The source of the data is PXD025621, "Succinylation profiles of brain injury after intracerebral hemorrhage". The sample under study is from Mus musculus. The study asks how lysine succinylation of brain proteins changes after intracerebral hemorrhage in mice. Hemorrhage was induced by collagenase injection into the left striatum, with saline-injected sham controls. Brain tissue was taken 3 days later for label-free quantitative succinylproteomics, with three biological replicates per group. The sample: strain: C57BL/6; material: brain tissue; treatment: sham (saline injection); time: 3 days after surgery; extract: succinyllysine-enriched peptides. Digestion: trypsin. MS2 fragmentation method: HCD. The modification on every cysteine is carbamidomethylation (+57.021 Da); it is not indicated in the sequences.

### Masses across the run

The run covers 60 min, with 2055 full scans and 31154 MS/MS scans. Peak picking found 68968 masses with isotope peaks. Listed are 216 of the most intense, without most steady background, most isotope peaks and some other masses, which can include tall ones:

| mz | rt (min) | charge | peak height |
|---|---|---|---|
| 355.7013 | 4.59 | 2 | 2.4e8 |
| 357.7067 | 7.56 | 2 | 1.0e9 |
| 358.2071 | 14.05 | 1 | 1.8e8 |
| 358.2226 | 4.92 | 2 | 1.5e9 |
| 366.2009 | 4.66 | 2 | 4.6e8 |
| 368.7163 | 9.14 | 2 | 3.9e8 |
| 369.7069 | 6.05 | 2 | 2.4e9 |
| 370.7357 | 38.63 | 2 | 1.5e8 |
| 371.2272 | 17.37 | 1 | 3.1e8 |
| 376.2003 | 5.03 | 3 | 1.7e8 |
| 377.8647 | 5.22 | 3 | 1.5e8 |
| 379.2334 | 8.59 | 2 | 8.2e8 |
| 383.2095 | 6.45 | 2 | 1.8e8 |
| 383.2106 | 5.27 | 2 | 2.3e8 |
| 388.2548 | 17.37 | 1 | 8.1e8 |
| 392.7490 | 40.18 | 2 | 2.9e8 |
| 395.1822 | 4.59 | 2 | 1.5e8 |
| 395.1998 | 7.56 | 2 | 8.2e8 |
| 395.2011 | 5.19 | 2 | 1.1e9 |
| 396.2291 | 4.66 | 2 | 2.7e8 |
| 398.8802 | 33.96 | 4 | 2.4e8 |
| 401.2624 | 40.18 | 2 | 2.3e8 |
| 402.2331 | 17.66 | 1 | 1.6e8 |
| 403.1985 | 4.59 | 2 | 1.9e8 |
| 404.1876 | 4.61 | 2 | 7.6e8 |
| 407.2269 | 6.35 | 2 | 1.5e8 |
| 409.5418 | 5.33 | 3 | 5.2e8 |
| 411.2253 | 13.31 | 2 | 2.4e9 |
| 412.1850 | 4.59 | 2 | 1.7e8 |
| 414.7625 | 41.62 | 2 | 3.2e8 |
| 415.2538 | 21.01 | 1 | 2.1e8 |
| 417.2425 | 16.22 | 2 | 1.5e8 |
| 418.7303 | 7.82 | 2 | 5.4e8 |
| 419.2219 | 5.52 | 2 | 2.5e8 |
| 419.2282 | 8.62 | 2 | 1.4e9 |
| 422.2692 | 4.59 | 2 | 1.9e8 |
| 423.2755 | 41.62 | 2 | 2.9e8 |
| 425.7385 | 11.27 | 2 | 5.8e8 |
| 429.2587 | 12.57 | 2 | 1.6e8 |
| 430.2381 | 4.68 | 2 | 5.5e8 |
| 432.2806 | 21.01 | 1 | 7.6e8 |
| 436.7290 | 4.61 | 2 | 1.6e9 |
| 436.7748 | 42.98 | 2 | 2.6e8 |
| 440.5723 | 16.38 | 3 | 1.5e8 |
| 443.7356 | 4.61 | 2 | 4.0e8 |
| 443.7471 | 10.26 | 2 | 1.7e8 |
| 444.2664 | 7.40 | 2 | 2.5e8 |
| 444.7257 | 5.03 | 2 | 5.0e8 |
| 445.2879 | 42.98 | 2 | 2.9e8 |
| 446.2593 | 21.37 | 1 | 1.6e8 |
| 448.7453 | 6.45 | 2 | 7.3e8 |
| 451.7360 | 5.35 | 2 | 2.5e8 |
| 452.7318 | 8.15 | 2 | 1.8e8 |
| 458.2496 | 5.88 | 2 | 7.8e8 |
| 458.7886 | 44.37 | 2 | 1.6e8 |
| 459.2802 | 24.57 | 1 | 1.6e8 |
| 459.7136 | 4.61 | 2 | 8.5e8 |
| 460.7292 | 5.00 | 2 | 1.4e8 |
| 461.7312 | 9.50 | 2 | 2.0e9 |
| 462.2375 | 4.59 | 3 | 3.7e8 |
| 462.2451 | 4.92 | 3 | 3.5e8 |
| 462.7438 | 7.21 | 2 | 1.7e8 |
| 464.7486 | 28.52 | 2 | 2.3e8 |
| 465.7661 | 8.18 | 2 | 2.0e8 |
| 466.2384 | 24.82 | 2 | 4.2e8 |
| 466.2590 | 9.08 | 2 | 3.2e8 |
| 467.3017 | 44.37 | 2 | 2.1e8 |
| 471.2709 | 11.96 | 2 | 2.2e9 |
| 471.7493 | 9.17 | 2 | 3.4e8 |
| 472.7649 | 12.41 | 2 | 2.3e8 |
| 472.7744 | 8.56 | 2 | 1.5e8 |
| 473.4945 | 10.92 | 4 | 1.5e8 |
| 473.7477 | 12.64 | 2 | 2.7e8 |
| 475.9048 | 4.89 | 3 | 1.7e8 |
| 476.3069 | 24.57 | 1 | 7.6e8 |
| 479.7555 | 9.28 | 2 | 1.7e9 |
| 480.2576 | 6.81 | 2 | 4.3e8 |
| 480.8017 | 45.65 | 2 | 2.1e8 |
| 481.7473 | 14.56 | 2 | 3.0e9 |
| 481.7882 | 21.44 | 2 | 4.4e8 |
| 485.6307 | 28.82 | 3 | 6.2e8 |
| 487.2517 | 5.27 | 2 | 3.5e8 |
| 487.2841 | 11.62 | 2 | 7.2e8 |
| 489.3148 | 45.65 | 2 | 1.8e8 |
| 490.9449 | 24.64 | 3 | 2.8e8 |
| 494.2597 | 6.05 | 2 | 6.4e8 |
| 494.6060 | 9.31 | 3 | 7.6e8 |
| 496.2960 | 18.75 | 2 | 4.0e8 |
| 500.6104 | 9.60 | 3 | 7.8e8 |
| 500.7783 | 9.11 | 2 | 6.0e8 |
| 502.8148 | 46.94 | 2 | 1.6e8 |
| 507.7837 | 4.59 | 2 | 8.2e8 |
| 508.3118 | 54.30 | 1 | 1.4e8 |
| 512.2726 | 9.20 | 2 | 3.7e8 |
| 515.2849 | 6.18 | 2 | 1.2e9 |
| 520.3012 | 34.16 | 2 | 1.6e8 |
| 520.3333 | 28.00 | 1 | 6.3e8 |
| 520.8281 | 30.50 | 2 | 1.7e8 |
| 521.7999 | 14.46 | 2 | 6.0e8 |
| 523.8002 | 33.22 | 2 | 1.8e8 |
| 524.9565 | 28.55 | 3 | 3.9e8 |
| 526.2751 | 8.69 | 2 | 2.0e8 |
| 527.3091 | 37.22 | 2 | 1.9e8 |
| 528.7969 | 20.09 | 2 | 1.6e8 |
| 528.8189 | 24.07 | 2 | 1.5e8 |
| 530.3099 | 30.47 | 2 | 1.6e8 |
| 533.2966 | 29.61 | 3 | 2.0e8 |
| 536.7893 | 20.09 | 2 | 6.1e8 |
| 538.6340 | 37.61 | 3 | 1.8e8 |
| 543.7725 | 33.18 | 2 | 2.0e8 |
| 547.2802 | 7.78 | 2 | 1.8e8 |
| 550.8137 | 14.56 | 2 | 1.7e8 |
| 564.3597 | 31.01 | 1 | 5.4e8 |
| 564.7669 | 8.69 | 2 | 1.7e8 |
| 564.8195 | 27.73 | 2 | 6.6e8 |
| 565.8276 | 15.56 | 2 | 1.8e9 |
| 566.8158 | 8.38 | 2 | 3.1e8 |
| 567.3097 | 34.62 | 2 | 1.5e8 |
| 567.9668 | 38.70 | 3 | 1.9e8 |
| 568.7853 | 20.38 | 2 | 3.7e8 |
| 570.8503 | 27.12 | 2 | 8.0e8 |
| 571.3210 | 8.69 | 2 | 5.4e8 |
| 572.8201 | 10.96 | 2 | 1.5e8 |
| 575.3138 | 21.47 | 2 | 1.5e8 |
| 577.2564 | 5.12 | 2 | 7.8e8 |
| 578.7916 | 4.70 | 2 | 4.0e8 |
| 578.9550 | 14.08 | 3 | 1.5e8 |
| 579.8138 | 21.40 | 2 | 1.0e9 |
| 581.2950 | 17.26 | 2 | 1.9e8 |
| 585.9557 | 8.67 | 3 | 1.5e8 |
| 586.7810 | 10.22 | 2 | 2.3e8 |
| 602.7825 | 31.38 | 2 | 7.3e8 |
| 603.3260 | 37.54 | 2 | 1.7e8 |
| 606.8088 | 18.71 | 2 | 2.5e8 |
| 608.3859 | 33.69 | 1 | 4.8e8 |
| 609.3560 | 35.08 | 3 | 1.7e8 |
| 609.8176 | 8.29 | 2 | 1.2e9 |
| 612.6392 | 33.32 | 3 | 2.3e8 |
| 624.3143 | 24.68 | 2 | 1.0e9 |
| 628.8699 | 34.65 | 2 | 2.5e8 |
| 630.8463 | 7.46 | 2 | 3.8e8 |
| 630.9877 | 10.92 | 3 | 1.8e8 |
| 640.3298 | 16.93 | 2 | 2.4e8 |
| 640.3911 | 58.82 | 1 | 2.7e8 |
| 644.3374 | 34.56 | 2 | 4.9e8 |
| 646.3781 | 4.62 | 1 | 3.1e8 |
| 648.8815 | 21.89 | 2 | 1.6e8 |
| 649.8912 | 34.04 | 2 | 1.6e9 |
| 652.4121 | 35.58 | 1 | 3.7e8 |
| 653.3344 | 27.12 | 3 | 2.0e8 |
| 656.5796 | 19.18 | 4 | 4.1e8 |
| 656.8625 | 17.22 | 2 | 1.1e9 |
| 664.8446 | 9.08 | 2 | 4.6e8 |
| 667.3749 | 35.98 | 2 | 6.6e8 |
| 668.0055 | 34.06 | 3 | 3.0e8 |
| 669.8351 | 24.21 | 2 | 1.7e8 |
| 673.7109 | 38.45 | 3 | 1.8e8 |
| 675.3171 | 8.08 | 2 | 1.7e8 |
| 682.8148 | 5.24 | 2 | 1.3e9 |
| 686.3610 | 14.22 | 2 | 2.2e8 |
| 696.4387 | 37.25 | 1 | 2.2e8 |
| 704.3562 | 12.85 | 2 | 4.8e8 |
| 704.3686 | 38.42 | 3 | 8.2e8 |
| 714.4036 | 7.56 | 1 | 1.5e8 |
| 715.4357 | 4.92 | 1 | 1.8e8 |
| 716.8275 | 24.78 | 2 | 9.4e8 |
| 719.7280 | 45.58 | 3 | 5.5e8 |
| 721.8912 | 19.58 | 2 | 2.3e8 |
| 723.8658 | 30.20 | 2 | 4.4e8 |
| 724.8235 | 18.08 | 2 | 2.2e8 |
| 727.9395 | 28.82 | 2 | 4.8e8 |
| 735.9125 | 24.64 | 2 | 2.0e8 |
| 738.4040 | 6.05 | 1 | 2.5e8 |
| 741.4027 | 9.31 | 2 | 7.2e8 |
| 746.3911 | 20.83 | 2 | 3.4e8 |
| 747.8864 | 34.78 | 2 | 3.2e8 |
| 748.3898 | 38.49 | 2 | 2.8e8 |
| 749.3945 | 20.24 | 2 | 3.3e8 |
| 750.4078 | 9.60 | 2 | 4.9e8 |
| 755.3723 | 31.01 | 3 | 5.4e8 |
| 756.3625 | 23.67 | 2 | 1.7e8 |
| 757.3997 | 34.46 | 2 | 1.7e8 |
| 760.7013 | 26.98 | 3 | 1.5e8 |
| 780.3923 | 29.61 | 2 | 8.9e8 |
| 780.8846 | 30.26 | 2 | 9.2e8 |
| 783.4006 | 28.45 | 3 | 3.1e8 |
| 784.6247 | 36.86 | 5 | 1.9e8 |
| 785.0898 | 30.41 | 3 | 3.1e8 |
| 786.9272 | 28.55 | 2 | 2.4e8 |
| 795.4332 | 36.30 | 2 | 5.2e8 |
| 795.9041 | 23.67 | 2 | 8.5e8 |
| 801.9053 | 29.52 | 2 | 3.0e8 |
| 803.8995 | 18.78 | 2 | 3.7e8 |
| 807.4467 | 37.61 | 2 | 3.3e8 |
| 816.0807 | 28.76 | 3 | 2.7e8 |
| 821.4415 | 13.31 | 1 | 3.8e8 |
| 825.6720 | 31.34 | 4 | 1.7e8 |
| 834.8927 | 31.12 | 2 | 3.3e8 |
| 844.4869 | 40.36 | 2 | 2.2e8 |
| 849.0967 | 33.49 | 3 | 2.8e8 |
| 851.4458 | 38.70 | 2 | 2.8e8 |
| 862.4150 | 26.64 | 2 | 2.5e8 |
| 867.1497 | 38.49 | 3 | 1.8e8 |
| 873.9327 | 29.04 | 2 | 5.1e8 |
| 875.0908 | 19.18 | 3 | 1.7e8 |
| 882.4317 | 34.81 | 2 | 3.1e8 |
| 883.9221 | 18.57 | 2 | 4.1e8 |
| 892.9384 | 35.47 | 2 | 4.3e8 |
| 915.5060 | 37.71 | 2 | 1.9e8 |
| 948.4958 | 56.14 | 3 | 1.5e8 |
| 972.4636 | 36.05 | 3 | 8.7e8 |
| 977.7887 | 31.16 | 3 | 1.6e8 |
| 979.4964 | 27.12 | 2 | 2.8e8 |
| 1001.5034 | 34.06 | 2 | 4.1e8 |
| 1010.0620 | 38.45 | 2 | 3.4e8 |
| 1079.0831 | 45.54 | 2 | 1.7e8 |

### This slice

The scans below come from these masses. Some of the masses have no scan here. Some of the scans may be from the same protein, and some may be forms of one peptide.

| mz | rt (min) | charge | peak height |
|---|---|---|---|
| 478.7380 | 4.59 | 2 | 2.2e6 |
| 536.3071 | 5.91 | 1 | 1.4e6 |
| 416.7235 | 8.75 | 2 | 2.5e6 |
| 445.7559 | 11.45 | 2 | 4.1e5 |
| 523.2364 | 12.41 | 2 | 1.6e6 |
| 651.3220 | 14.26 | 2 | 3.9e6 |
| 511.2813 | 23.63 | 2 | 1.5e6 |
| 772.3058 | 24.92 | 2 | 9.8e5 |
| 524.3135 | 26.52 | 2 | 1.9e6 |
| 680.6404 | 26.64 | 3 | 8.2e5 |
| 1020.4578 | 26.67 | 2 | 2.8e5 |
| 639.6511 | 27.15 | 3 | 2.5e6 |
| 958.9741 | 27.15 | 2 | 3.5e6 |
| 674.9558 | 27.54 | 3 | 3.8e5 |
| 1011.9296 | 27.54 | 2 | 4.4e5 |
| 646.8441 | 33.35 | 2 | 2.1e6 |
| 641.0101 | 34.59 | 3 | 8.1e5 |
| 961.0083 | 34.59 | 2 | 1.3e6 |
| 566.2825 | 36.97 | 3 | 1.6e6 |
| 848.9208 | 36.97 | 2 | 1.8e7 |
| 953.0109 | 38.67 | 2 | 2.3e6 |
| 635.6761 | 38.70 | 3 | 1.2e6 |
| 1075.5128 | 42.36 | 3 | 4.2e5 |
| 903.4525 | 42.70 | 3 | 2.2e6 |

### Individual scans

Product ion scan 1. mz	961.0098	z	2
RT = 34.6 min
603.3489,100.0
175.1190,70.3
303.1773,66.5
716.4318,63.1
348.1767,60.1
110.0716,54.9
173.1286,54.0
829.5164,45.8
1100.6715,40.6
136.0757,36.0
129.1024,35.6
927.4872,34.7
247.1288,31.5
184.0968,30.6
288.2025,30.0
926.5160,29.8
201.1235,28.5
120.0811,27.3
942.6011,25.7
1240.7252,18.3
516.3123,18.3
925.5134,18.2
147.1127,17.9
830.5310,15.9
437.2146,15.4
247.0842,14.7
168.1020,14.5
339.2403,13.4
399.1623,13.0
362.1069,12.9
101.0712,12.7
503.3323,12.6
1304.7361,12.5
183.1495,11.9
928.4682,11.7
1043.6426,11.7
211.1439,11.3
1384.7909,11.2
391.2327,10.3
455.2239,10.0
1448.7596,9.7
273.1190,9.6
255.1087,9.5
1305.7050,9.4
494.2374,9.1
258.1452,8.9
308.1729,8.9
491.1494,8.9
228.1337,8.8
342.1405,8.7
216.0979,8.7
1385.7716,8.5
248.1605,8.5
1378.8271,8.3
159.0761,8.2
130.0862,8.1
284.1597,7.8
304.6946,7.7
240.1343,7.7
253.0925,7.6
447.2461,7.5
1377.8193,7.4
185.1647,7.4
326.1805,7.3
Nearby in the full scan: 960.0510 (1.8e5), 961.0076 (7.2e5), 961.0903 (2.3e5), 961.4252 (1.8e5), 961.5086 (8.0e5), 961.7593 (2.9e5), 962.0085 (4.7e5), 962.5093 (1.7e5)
Labelled peaks:
173.1286: a2+
175.1190: y1+
201.1235: b2+
216.0979: internal GGT
228.1337: internal LGG
240.1343: b3-H2O+
258.1452: b3+
273.1190: internal GGGT
288.2025: y2+
455.2239: b6-H2O+
516.3123: y3+
603.3489: y4+
716.4318: y5+
829.5164: y6+
942.6011: y7+
1043.6426: y8+
1100.6715: y9+
1240.7252: y11-CH4SO+
1304.7361: y11+
1384.7909: y13-CH4SO+
1448.7596: y13+
Top candidate: SLGGGTGSGM[Oxidation]GTLLISK[Succinyl]IR (highly likely, 90%)

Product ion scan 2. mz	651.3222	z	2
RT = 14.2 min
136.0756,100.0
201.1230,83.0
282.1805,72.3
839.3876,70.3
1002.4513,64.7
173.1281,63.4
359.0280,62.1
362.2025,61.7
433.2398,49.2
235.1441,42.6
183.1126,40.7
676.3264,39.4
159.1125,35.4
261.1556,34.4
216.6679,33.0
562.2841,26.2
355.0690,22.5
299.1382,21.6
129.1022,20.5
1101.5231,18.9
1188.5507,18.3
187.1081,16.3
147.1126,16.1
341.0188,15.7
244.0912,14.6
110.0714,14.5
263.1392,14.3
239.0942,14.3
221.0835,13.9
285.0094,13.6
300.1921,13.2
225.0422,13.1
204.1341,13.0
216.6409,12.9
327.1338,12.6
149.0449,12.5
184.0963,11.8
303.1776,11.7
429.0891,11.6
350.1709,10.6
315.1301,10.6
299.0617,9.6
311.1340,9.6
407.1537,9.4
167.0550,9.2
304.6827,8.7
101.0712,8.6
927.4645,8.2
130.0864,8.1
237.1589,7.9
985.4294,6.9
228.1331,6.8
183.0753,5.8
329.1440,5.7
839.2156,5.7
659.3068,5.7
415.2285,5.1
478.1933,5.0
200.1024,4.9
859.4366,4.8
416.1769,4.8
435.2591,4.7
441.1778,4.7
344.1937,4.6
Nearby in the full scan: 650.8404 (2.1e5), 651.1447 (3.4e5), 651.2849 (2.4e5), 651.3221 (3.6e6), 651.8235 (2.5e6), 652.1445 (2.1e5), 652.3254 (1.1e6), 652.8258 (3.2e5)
Labelled peaks:
129.1022: y1-H2O+
130.0864: y1-NH3+
136.0756: Imm-Y
147.1126: y1+
173.1281: a2+
183.1126: b2-H2O+
187.1081: y2-NH3+
201.1230: b2+
204.1341: y2+
235.1441: internal VY-CO
244.0912: internal NE
261.1556: y3+
263.1392: internal VY
282.1805: b3-H2O+
299.1382: internal YY-CO
300.1921: b3+
315.1301: internal NEA
327.1338: internal YY
344.1937: y4-H2O+
350.1709: internal SVY
362.2025: y4+
407.1537: internal YNE
415.2285: y5-H2O+
416.1769: internal NEAT
433.2398: y5+
441.1778: internal YYN
478.1933: internal YNEA
562.2841: y6+
676.3264: y7+
839.3876: y8+
985.4294: y9-NH3+
1002.4513: y9+
1101.5231: y10+
1188.5507: y11+
Top candidate: ISVYYNEATGGK (almost certain, 99%)

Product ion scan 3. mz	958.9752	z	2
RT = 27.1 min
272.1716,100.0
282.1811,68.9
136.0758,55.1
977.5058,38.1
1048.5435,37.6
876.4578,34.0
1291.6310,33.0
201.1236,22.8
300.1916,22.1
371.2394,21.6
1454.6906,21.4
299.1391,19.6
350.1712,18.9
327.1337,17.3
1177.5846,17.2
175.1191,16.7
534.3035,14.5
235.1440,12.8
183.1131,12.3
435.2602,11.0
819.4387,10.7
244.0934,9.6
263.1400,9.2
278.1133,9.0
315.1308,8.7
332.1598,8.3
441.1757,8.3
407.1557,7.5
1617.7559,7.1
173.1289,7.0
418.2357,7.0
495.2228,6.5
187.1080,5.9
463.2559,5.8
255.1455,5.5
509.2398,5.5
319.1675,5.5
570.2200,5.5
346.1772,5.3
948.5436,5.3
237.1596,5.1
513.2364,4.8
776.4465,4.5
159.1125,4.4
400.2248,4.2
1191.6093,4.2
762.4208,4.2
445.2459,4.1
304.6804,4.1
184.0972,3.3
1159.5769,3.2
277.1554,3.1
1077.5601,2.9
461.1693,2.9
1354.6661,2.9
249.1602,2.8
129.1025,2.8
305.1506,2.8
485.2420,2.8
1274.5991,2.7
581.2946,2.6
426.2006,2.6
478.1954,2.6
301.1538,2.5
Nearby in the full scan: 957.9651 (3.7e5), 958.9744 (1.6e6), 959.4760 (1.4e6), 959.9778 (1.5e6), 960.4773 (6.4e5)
Relative to scan 2, the neutral mass is about 615.31 Da heavier. Shared peaks include scan 2's b2+ and b3+. Moved by the same mass: scan 2's y1+ to 762.4208 (y5+ here), y2+ to 819.4387 (y6+ here), y3+ to 876.4578 (y7+ here), y4+ to 977.5058 (y8+ here), y5+ to 1048.5435 (y9+ here).
Labelled peaks:
136.0758: Imm-Y
159.1125: internal SV-CO
173.1289: a2+
175.1191: y1+
183.1131: b2-H2O+
187.1080: internal SV
201.1236: b2+
235.1440: internal VY-CO
244.0934: internal NE
255.1455: y2-NH3+
263.1400: internal VY
272.1716: y2+
278.1133: internal YN
282.1811: b3-H2O+
299.1391: internal YY-CO
300.1916: b3+
315.1308: internal NEA
327.1337: internal YY
332.1598: internal SVY-H2O
350.1712: internal SVY
371.2394: y3+
407.1557: internal YNE
426.2006: internal VYY
435.2602: a4+
441.1757: internal YYN
445.2459: b4-H2O+
463.2559: b4+
478.1954: internal YNEA
513.2364: internal SVYY
534.3035: y4+
570.2200: internal YYNE
762.4208: y5+
819.4387: y6+
876.4578: y7+
977.5058: y8+
1048.5435: y9+
1159.5769: y10-H2O+
1177.5846: y10+
1274.5991: y11-NH3+
1291.6310: y11+
1454.6906: y12+
1617.7559: y13+
Top candidate: ISVYYNEATGGK[Succinyl]YVPR (almost certain, 99%)

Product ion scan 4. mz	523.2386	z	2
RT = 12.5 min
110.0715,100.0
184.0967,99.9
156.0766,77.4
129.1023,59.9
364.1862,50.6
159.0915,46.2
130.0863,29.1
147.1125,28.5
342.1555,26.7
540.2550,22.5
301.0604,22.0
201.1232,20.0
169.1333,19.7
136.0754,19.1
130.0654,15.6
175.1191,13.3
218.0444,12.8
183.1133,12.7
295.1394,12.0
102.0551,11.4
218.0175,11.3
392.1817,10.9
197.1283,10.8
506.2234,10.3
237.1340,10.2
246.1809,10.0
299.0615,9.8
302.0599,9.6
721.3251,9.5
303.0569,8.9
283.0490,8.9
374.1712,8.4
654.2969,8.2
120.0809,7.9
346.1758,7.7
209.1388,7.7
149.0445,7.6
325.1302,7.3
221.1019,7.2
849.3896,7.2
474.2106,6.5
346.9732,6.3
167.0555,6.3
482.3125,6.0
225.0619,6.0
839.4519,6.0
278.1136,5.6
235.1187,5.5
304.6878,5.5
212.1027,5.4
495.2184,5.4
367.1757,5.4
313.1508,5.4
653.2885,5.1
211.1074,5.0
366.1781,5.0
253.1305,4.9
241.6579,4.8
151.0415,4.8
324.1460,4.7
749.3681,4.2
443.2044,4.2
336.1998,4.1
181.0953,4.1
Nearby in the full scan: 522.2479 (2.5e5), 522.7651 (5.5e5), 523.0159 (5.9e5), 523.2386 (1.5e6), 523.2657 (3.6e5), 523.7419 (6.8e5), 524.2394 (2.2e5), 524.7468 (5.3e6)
Labelled peaks:
110.0715: Imm-H
136.0754: Imm-Y
156.0766: y1+
159.0915: Imm-W
201.1232: a1+
212.1027: internal NP
278.1136: internal YN
295.1394: internal NPT-H2O
313.1508: internal NPT
324.1460: y2-H2O+
342.1555: y2+
364.1862: a2+
374.1712: b2-H2O+
392.1817: b2+
443.2044: y3+
506.2234: b3+
540.2550: y4+
654.2969: y5+
Top candidate: K[Succinyl]YNPTWH (highly likely, 90%)

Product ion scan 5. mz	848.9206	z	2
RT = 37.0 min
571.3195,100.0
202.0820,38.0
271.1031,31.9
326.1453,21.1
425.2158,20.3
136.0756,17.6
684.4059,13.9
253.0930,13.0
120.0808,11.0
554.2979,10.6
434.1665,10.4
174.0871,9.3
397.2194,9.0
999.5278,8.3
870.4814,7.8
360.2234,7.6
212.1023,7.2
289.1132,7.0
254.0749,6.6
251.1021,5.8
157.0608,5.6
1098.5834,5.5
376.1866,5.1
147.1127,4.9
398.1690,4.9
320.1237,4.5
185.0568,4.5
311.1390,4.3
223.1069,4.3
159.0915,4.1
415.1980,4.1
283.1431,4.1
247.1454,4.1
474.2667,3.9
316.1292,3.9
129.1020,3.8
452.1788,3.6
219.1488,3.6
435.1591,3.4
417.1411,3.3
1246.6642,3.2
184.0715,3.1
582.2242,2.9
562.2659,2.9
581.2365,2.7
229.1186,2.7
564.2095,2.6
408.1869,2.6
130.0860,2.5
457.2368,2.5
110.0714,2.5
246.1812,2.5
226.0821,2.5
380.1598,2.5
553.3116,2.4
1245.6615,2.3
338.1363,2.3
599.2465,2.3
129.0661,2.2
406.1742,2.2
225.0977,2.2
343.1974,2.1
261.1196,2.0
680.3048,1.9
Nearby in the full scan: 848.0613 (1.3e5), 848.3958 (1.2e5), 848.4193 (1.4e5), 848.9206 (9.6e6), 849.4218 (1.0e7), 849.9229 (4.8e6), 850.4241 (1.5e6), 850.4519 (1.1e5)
Labelled peaks:
120.0808: Imm-F
129.1020: y1-H2O+
130.0860: y1-NH3+
136.0756: Imm-Y
147.1127: y1+
159.0915: Imm-W
174.0871: a2+
184.0715: b2-H2O+
185.0568: b2-NH3+
202.0820: b2+
212.1023: internal PN
219.1488: internal FV-CO
223.1069: internal SY-CO
229.1186: internal VE
246.1812: y2+
247.1454: internal FV
251.1021: internal SY
261.1196: a3+
271.1031: b3-H2O+
283.1431: internal YF-CO
289.1132: b3+
311.1390: internal YF
316.1292: internal EW
320.1237: internal SSY-H2O
326.1453: internal PNN
338.1363: internal SSY
343.1974: y3-NH3+
360.2234: y3+
376.1866: internal FVE
380.1598: internal SYF-H2O
398.1690: internal SYF
415.1980: internal VEW
425.2158: internal PNNV
434.1665: b4-H2O+
452.1788: b4+
457.2368: y4-NH3+
474.2667: y4+
554.2979: y5-NH3+
562.2659: internal FVEW
571.3195: y5+
581.2365: b5-H2O+
582.2242: b5-NH3+
599.2465: b5+
680.3048: b6-H2O+
684.4059: y6+
870.4814: y7+
999.5278: y8+
1098.5834: y9+
1245.6615: y10+
1246.6642: y10+ isotope
Top candidate: NSSYFVEWIPNNVK (almost certain, 99%)

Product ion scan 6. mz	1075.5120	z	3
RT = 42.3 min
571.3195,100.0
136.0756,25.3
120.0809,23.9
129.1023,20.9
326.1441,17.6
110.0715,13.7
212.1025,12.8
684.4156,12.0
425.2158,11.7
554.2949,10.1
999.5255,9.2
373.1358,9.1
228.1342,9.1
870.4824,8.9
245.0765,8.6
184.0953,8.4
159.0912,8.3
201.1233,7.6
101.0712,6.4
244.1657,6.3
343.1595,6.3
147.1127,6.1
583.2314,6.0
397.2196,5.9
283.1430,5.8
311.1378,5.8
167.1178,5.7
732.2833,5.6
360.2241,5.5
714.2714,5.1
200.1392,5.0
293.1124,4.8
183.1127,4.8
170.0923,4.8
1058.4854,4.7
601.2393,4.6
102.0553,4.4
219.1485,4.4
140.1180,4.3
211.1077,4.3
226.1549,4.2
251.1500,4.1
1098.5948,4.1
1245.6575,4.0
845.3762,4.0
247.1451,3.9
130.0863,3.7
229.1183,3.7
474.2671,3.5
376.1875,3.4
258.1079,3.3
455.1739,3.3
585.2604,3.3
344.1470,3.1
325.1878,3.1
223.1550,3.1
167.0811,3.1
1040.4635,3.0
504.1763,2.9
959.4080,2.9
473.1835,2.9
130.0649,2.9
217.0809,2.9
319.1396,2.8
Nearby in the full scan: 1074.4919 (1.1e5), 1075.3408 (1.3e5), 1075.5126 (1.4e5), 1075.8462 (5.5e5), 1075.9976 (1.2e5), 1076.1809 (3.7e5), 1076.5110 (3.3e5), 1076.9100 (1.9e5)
Relative to scan 5, the neutral mass is about 1527.69 Da heavier. Shared peaks include scan 5's y3+, y4+, y5+, y6+, y7+, y8+, y9+ and y10+.
Labelled peaks:
101.0712: Imm-Q
102.0553: a1+
120.0809: Imm-F
129.1023: y1-H2O+
130.0863: y1-NH3+
136.0756: Imm-Y
147.1127: y1+
159.0912: Imm-W
200.1392: internal LN-CO
201.1233: a2+
211.1077: b2-H2O+
212.1025: internal PN
217.0809: internal DE-CO
219.1485: internal FV-CO
228.1342: internal LN
229.1183: b2+
245.0765: internal DE
247.1451: internal FV
258.1079: internal EQ
283.1430: internal YF-CO
311.1378: internal YF
325.1878: internal IPN
326.1441: internal PNN
343.1595: internal NK[Succinyl]
344.1470: b3+
360.2241: y3+
373.1358: internal DEQ
376.1875: internal FVE
425.2158: internal PNNV
455.1739: b4-H2O+
473.1835: b4+
474.2671: y4+
504.1763: internal DEQM
554.2949: y5-NH3+
571.3195: y5+
583.2314: b5-H2O+
585.2604: internal QNK[Succinyl]N
601.2393: b5+
684.4156: y6+
714.2714: b6-H2O+
732.2833: b6+
845.3762: b7+
870.4824: y7+
959.4080: b8+
999.5255: y8+
1040.4635: b9-H2O+
1058.4854: b9+
1098.5948: y9+
1245.6575: y10+
Top candidate: EVDEQMLNVQNK[Succinyl]NSSYFVEWIPNNVK (almost certain, 99%)

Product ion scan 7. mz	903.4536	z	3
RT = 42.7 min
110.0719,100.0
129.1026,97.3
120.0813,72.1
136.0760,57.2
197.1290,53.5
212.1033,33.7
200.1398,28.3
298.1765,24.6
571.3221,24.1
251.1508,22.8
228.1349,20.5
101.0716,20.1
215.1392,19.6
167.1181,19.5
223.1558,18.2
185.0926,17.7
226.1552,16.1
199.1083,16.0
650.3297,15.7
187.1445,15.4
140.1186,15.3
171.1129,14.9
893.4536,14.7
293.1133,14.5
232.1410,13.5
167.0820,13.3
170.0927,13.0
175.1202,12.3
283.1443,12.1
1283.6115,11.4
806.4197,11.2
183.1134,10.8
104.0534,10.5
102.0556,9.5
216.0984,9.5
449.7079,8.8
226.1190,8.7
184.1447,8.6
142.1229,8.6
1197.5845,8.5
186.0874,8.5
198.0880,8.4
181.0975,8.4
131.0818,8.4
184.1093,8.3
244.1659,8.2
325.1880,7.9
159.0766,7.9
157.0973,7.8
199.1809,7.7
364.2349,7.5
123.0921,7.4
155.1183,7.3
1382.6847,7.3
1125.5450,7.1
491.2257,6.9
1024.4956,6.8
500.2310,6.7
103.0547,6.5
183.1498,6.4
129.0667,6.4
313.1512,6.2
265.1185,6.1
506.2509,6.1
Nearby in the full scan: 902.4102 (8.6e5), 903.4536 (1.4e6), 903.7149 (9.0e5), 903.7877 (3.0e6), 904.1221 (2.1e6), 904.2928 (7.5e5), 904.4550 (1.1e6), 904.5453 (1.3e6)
Labelled peaks:
104.0534: Imm-M
110.0719: Imm-H
136.0760: Imm-Y
175.1202: y1+
187.1445: a2+
197.1290: b2-H2O+
215.1392: b2+
298.1765: b3-H2O+
650.3297: y5+
806.4197: y7+
893.4536: y8+
1024.4956: y9+
1125.5450: y10+
1283.6115: y12+
1382.6847: y13+
Top candidate: LTTPTYGDLNHLVSATMSGVTTCLR (highly likely, 90%)

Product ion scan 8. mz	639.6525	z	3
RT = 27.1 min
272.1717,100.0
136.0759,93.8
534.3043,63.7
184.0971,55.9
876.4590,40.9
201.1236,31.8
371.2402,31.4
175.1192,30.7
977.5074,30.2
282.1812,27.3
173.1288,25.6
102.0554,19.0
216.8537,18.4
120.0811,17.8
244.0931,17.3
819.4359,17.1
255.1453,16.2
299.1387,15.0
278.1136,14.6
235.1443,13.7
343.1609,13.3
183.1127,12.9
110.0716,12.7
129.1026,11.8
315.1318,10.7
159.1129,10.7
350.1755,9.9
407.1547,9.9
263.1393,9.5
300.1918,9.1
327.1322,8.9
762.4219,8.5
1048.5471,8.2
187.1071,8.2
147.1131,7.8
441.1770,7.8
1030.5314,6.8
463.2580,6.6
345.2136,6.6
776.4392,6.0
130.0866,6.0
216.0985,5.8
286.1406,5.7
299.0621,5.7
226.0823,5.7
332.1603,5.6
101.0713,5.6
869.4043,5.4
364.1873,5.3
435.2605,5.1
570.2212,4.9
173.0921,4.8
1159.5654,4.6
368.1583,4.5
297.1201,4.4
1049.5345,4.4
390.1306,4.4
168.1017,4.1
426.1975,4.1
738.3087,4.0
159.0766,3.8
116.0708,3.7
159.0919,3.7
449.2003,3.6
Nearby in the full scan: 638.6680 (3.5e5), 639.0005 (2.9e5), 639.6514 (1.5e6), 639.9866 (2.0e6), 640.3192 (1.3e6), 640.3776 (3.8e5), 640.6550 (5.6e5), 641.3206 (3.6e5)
Same neutral mass as scan 3, in a different charge state and at about the same time. The peaks in common include that scan's y2+, y3+, y4+, y5+, y6+, y7+, y8+ and y9+.
Labelled peaks:
102.0554: Imm-E
136.0759: Imm-Y
159.0766: internal TG
159.1129: internal SV-CO
173.0921: internal AT
173.1288: a2+
175.1192: y1+
183.1127: b2-H2O+
187.1071: internal SV
201.1236: b2+
216.0985: internal TGG
226.0823: internal NE-H2O
235.1443: internal VY-CO
244.0931: internal NE
255.1453: y2-NH3+
263.1393: internal VY
272.1717: y2+
278.1136: internal YN
282.1812: b3-H2O+
286.1406: internal GK[Succinyl]
297.1201: internal NEA-H2O
299.1387: internal YY-CO
300.1918: b3+
315.1318: internal NEA
327.1322: internal YY
343.1609: internal GGK[Succinyl]
371.2402: y3+
407.1547: internal YNE
435.2605: a4+
441.1770: internal YYN
449.2003: internal GK[Succinyl]Y
463.2580: b4+
534.3043: y4+
570.2212: internal YYNE
762.4219: y5+
819.4359: y6+
869.4043: b7+
876.4590: y7+
977.5074: y8+
1030.5314: y9-H2O+
1048.5471: y9+
1159.5654: y10-H2O+
Top candidate: ISVYYNEATGGK[Succinyl]YVPR (almost certain, 99%)

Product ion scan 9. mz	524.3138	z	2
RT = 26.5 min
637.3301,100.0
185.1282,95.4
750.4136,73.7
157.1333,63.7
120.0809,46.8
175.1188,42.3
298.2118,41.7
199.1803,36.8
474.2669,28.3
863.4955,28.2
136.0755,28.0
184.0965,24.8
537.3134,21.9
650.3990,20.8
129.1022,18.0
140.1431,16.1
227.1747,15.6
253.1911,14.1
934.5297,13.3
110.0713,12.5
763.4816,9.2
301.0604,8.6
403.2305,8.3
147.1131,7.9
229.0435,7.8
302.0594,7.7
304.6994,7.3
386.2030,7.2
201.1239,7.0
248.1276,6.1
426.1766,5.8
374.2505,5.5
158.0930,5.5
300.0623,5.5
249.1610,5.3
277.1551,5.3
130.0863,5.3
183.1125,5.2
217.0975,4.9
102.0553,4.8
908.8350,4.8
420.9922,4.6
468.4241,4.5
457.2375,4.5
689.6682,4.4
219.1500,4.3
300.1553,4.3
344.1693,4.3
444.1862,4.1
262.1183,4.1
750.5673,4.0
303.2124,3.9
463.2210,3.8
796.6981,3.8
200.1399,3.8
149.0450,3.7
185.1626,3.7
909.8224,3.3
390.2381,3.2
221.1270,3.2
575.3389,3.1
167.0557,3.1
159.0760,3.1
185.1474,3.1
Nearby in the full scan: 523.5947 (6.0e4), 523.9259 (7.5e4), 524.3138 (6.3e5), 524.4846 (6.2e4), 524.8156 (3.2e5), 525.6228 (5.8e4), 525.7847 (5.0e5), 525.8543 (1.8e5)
Labelled peaks:
136.0755: Imm-Y
157.1333: a2+
158.0930: y1-NH3+
175.1188: y1+
185.1282: b2+
199.1803: internal IL-CO
227.1747: internal IL
249.1610: internal LY-CO
277.1551: internal LY
298.2118: b3+
300.1553: internal AK[Succinyl]
386.2030: y2-NH3+
390.2381: internal ILY
403.2305: y2+
457.2375: y3-NH3+
463.2210: internal YAK[Succinyl]
474.2669: y3+
637.3301: y4+
750.4136: y5+
863.4955: y6+
934.5297: y7+
Top candidate: LAILYAK[Succinyl]R (almost certain, 99%)

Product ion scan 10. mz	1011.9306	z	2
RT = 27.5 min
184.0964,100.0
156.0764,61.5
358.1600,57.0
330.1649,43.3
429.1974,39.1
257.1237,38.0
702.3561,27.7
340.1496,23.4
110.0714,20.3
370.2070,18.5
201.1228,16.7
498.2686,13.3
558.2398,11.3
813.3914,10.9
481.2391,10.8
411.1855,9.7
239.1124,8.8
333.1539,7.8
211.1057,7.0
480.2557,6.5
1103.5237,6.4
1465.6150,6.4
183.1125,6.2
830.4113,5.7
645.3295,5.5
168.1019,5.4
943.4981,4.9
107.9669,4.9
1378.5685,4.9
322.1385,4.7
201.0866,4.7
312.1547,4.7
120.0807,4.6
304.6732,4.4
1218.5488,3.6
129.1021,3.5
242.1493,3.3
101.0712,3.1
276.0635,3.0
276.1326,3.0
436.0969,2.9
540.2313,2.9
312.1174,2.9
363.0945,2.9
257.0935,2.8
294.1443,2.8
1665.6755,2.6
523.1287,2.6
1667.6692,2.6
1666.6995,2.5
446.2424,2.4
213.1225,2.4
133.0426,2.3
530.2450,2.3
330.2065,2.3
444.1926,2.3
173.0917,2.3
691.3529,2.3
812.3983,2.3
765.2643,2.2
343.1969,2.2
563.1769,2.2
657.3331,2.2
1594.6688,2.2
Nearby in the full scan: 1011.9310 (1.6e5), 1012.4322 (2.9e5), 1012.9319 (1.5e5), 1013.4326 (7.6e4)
Labelled peaks:
101.0712: Imm-Q
110.0714: Imm-H
120.0807: Imm-F
133.0426: Imm-C(cam)
156.0764: y1+
173.0917: internal EA-CO
201.0866: internal EA
201.1228: a1+
239.1124: y2-H2O+
242.1493: internal LQ
257.1237: y2+
276.0635: internal CD
276.1326: internal FQ
330.1649: a2+
333.1539: internal QGF
340.1496: b2-H2O+
343.1969: internal QLT
358.1600: b2+
363.0945: internal SCD
370.2070: y3+
411.1855: b3-H2O+
429.1974: b3+
436.0969: internal CDC
480.2557: y4-H2O+
481.2391: y4-NH3+
498.2686: y4+
523.1287: internal SCDC
530.2450: a4+
540.2313: b4-H2O+
558.2398: b4+
645.3295: y5+
702.3561: y6+
812.3983: y7-H2O+
813.3914: y7-NH3+
830.4113: y7+
943.4981: y8+
1103.5237: y9+
1218.5488: y10+
1465.6150: y12+
1594.6688: y13+
Top candidate: K[Succinyl]EAESCDCLQGFQLTH (highly likely, 90%)

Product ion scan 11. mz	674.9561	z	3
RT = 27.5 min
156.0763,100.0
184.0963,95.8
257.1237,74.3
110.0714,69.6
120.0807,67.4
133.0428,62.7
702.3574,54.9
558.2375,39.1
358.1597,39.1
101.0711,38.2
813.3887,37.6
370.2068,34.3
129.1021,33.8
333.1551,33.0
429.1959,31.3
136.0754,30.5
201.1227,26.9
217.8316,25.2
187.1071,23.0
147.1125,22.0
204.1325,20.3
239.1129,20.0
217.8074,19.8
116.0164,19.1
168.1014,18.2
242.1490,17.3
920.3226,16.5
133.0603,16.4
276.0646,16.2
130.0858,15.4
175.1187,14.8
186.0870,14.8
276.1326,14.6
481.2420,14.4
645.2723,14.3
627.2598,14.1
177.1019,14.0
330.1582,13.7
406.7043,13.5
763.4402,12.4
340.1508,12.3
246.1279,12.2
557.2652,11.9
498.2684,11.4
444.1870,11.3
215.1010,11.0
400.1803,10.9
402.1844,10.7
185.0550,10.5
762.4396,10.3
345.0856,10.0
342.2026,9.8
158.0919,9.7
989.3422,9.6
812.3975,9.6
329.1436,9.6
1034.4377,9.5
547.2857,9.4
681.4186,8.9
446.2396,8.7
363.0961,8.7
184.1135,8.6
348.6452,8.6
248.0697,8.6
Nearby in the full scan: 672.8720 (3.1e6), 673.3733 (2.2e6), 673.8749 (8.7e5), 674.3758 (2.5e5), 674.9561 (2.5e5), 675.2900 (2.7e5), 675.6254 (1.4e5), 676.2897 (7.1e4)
The same neutral mass as scan 10, in a different charge state and at about the same time. The peaks in common include that scan's b2+, b3+, b4+, y1+, y2+, y3+, y4+ and y6+.
Labelled peaks:
101.0711: Imm-Q
110.0714: Imm-H
120.0807: Imm-F
133.0428: Imm-C(cam)
156.0763: y1+
158.0919: internal QG-CO
186.0870: internal QG
201.1227: a1+
215.1010: b3++
239.1129: y2-H2O+
242.1490: internal LQ
248.0697: internal SC
257.1237: y2+
276.0646: internal CD
276.1326: internal FQ
333.1551: internal QGF
340.1508: b2-H2O+
345.0856: internal SCD-H2O
358.1597: b2+
363.0961: internal SCD
370.2068: y3+
406.7043: y7-H2O++
429.1959: b3+
446.2396: internal LQGF
481.2420: y4-NH3+
498.2684: y4+
558.2375: b4+
627.2598: b5-H2O+
645.2723: b5+
702.3574: y6+
812.3975: y7-H2O+
813.3887: y7-NH3+
920.3226: b7+
Top candidate: K[Succinyl]EAESCDCLQGFQLTH (highly likely, 90%)

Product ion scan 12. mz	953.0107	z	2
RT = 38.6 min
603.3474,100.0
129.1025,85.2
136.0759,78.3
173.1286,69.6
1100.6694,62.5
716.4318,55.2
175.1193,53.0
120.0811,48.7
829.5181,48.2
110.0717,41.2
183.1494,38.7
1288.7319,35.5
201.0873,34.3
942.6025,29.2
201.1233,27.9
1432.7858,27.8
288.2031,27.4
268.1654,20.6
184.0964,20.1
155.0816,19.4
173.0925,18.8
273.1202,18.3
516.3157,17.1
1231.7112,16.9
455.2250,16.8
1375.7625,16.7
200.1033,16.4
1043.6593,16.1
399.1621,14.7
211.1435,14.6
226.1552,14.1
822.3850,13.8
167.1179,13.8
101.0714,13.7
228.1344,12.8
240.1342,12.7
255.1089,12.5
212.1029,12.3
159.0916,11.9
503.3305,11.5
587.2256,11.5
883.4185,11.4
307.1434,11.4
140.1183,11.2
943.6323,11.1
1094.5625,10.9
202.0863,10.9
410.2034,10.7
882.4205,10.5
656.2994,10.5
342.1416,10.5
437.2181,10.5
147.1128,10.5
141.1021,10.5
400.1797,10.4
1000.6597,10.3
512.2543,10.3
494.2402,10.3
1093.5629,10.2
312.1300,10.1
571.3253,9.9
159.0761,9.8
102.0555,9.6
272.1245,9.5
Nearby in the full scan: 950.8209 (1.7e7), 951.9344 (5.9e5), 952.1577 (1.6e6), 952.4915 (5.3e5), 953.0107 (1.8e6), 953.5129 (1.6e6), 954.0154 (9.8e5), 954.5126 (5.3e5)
Relative to scan 1, the neutral mass is about 16.00 Da lighter. Recurring here: that scan's y1+, y2+, y3+, y4+, y5+, y6+, y7+ and y9+. Shifted by that mass: that scan's y11+ to 1288.7319, y13+ to 1432.7858.
Labelled peaks:
159.0761: internal GT
173.1286: a2+
175.1193: y1+
201.1233: b2+
228.1344: internal LGG
240.1342: b3-H2O+
273.1202: internal GGGT
288.2031: y2+
455.2250: b6-H2O+
516.3157: y3+
603.3474: y4+
656.2994: b9-H2O+
716.4318: y5+
829.5181: y6+
942.6025: y7+
1100.6694: y9+
1231.7112: y10+
1288.7319: y11+
1375.7625: y12+
1432.7858: y13+
Top candidate: SLGGGTGSGMGTLLISK[Succinyl]IR (highly likely, 90%)

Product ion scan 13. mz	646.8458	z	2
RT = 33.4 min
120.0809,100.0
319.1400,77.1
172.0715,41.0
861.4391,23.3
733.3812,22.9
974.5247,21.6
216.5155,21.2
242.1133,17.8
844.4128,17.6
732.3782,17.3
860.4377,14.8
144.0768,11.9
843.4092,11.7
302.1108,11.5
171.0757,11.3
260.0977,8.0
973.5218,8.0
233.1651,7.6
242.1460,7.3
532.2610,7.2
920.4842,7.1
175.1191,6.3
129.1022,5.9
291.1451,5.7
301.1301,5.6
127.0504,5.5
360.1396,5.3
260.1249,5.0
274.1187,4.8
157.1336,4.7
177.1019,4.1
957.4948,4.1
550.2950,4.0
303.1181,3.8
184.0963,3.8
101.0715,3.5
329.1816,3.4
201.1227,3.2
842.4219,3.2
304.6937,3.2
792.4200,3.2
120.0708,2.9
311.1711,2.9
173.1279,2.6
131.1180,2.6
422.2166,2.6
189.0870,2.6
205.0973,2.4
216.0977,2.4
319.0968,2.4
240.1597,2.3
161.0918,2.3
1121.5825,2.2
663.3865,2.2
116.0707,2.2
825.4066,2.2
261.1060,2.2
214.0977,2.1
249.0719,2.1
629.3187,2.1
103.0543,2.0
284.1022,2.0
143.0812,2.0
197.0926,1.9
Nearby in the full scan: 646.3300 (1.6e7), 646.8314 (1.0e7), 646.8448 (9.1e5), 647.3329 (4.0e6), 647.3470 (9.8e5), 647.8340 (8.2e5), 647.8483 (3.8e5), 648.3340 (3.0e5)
Labelled peaks:
101.0715: Imm-Q
120.0809: Imm-F
161.0918: a2+
171.0757: b2-H2O+
175.1191: y1+
189.0870: b2+
242.1133: b3-H2O+
260.1249: b3+
550.2950: y3+
663.3865: y4+
792.4200: y5+
920.4842: y6+
Top candidate: STAIQELFK[Succinyl]R (more likely than not, 75%)

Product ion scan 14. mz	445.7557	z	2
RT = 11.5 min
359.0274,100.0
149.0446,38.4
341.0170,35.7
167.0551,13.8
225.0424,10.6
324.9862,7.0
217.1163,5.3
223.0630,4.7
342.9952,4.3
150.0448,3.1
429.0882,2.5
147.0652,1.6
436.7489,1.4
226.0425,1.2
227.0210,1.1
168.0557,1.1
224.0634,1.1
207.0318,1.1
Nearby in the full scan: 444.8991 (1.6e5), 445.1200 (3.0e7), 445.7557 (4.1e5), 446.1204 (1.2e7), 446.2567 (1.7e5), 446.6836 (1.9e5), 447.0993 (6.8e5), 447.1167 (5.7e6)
Labelled peaks: none made
Top candidate: no reliable match

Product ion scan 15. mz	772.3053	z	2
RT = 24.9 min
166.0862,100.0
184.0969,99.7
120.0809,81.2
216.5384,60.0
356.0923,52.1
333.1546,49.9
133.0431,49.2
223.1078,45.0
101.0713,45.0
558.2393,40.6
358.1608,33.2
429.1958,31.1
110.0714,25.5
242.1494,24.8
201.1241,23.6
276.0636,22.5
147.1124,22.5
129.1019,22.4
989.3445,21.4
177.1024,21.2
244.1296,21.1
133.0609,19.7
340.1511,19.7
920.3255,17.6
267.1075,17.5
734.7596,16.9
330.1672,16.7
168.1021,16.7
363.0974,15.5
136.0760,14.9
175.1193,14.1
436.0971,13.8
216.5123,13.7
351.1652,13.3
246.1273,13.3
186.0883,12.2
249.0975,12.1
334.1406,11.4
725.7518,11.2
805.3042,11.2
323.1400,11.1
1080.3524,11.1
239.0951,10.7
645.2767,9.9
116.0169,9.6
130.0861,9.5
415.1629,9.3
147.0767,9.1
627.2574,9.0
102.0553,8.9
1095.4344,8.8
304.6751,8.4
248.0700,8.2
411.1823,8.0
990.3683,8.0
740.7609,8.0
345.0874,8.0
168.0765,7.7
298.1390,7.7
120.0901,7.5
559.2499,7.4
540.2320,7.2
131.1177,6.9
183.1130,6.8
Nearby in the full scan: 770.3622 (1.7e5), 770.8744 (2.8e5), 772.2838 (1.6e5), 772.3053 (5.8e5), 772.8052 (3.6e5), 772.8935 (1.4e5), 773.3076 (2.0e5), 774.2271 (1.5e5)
Relative to scan 11, this peptide measures about 479.25 Da lighter. The peaks in common include scan 11's b2+, b3+, b4+, b5+ and b7+. Shifted by that mass: that scan's y6+ to 223.1078 (y2+ here).
Labelled peaks:
101.0713: Imm-Q
102.0553: Imm-E
120.0809: Imm-F
133.0431: Imm-C(cam)
166.0862: y1+
201.1241: a1+
223.1078: y2+
330.1672: a2+
333.1546: y3-H2O+
334.1406: y3-NH3+
340.1511: b2-H2O+
345.0874: internal SCD-H2O
351.1652: y3+
358.1608: b2+
363.0974: internal SCD
411.1823: b3-H2O+
429.1958: b3+
436.0971: internal CDC
540.2320: b4-H2O+
558.2393: b4+
627.2574: b5-H2O+
645.2767: b5+
805.3042: b6+
920.3255: b7+
1080.3524: b8+
Top candidate: K[Succinyl]EAESCDCLQGF (highly likely, 90%)

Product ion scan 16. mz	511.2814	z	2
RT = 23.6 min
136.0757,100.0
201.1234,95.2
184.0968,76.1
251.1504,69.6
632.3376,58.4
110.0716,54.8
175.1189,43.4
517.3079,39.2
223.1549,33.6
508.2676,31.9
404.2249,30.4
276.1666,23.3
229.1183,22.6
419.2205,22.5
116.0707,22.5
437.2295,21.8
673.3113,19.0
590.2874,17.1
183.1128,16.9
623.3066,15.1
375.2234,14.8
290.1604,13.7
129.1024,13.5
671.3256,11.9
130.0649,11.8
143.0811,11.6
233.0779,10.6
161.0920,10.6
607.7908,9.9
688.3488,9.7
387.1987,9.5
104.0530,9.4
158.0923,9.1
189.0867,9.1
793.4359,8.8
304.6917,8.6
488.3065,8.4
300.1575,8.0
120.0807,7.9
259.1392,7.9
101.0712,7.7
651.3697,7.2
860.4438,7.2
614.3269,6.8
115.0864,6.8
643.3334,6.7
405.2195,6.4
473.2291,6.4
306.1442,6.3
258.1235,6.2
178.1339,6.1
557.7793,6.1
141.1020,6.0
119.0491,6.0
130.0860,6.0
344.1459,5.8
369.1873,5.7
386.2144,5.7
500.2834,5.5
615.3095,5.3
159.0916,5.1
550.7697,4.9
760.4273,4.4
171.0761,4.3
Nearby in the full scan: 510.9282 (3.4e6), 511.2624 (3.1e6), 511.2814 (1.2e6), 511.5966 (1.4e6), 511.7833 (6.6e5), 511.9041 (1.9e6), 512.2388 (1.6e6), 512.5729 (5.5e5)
Labelled peaks:
129.1024: y1-H2O+
130.0860: y1-NH3+
136.0757: Imm-Y
201.1234: a2+
229.1183: b2+
300.1575: b3+
306.1442: internal AAY
375.2234: y2+
488.3065: y3+
651.3697: y4+
793.4359: y6+
Top candidate: DIAAYIK[Succinyl]K (more likely than not, 75%)

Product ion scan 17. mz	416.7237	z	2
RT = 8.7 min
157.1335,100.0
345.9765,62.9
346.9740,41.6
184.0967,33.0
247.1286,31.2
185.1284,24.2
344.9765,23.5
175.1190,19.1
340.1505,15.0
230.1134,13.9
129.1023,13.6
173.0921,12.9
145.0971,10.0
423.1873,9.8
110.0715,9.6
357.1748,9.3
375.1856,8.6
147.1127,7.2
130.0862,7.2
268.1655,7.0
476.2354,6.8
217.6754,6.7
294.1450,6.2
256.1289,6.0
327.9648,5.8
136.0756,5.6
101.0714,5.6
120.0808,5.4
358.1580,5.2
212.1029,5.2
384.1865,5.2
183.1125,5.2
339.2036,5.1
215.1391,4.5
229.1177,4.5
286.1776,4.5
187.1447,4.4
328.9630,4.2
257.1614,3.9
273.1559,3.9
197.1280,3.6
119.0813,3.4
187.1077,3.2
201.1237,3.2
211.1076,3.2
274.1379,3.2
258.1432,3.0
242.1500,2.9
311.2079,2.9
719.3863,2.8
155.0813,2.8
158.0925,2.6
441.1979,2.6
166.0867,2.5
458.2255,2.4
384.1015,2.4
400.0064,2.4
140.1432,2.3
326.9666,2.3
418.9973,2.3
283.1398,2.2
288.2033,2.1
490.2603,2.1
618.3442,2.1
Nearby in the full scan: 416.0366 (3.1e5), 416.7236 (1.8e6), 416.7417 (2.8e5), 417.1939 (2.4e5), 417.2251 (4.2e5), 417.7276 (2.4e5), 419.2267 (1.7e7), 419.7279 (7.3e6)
Labelled peaks: none made
Top candidate: no peptide assigned

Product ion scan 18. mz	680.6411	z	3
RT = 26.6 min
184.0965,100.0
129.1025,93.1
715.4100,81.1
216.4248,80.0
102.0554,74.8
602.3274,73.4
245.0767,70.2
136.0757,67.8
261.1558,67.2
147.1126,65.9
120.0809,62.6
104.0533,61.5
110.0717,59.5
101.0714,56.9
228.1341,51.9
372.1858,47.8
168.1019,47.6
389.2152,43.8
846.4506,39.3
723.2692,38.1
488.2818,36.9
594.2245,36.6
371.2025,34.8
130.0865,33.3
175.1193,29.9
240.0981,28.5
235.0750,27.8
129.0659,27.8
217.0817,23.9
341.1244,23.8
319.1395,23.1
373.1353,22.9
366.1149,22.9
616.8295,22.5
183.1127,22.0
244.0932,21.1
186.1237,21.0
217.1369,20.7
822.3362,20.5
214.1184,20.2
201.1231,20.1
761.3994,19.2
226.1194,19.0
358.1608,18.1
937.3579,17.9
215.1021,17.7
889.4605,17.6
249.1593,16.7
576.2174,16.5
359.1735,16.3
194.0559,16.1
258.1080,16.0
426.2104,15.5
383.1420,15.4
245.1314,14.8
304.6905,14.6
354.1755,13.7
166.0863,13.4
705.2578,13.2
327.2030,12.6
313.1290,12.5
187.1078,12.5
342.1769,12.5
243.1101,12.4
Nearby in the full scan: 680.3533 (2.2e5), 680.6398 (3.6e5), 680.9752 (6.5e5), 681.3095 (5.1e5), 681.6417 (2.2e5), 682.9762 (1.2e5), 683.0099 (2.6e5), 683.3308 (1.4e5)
Labelled peaks:
101.0714: Imm-Q
102.0554: Imm-E
104.0533: Imm-M
129.1025: y1-H2O+
130.0865: y1-NH3+
147.1126: y1+
235.0750: b2+
261.1558: y2+
327.2030: internal LNV
342.1769: internal NVQ
359.1735: internal MLN
366.1149: b3+
371.2025: y3-H2O+
372.1858: y3-NH3+
373.1353: internal DEQ
389.2152: y3+
488.2818: y4+
576.2174: b4-H2O+
594.2245: b4+
602.3274: y5+
705.2578: b5-H2O+
715.4100: y6+
723.2692: b5+
822.3362: b6+
846.4506: y7+
937.3579: b7+
Top candidate: M[Oxidation]SMK[Succinyl]EVDEQMLNVQNK (almost certain, 98%)

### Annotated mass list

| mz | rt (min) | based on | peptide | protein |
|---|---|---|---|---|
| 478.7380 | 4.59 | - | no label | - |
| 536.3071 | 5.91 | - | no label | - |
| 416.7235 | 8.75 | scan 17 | no label | - |
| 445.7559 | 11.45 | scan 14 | no label | - |
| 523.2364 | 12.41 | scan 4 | K[Succinyl]YNPTWH | Dynll2 (or a close relative) |
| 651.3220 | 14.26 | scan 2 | ISVYYNEATGGK | Tubb5 |
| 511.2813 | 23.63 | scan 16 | DIAAYIK[Succinyl]K (uncertain) | Dynll2, if the peptide is right |
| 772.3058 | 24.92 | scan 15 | K[Succinyl]EAESCDCLQGF | Tubb5 (or a close relative) |
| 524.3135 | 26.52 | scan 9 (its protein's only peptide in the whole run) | LAILYAK[Succinyl]R | St13 (rests on one peptide) |
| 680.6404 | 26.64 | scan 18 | M[Oxidation]SMK[Succinyl]EVDEQMLNVQNK | Tubb5 (or a close relative) |
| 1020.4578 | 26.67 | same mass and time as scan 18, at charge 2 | M[Oxidation]SMK[Succinyl]EVDEQMLNVQNK | Tubb5 (or a close relative) |
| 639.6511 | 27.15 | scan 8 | ISVYYNEATGGK[Succinyl]YVPR | Tubb5 |
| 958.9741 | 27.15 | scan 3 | ISVYYNEATGGK[Succinyl]YVPR | Tubb5 |
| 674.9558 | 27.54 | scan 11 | K[Succinyl]EAESCDCLQGFQLTH | Tubb5 (or a close relative) |
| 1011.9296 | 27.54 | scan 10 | K[Succinyl]EAESCDCLQGFQLTH | Tubb5 (or a close relative) |
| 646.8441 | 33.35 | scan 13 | STAIQELFK[Succinyl]R (uncertain) | Tubb5 (or a close relative), if the peptide is right |
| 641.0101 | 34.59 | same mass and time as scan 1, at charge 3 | SLGGGTGSGM[Oxidation]GTLLISK[Succinyl]IR | Tubb5 (or a close relative) |
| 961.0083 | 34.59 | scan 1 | SLGGGTGSGM[Oxidation]GTLLISK[Succinyl]IR | Tubb5 (or a close relative) |
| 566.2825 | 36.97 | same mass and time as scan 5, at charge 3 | NSSYFVEWIPNNVK | Tubb5 (or a close relative) |
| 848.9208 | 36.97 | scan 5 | NSSYFVEWIPNNVK | Tubb5 (or a close relative) |
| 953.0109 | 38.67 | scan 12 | SLGGGTGSGMGTLLISK[Succinyl]IR | Tubb5 (or a close relative) |
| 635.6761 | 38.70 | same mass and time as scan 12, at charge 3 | SLGGGTGSGMGTLLISK[Succinyl]IR | Tubb5 (or a close relative) |
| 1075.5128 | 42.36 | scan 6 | EVDEQMLNVQNK[Succinyl]NSSYFVEWIPNNVK | Tubb5 (or a close relative) |
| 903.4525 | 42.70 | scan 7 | LTTPTYGDLNHLVSATMSGVTTCLR | Tubb5 (or a close relative) |

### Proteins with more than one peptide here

- Scans 1, 2, 3, 5, 6, 7, 8, 10, 11, 12, 15 and 18: 9 peptides of Tubulin beta-5 chain (Tubb5, P99024). These scans cover residues 47-62, 122-156, 217-241 and 321-350 of its 444 residues. 7 of the peptides could also come from a close relative. Scan 13 may belong here too.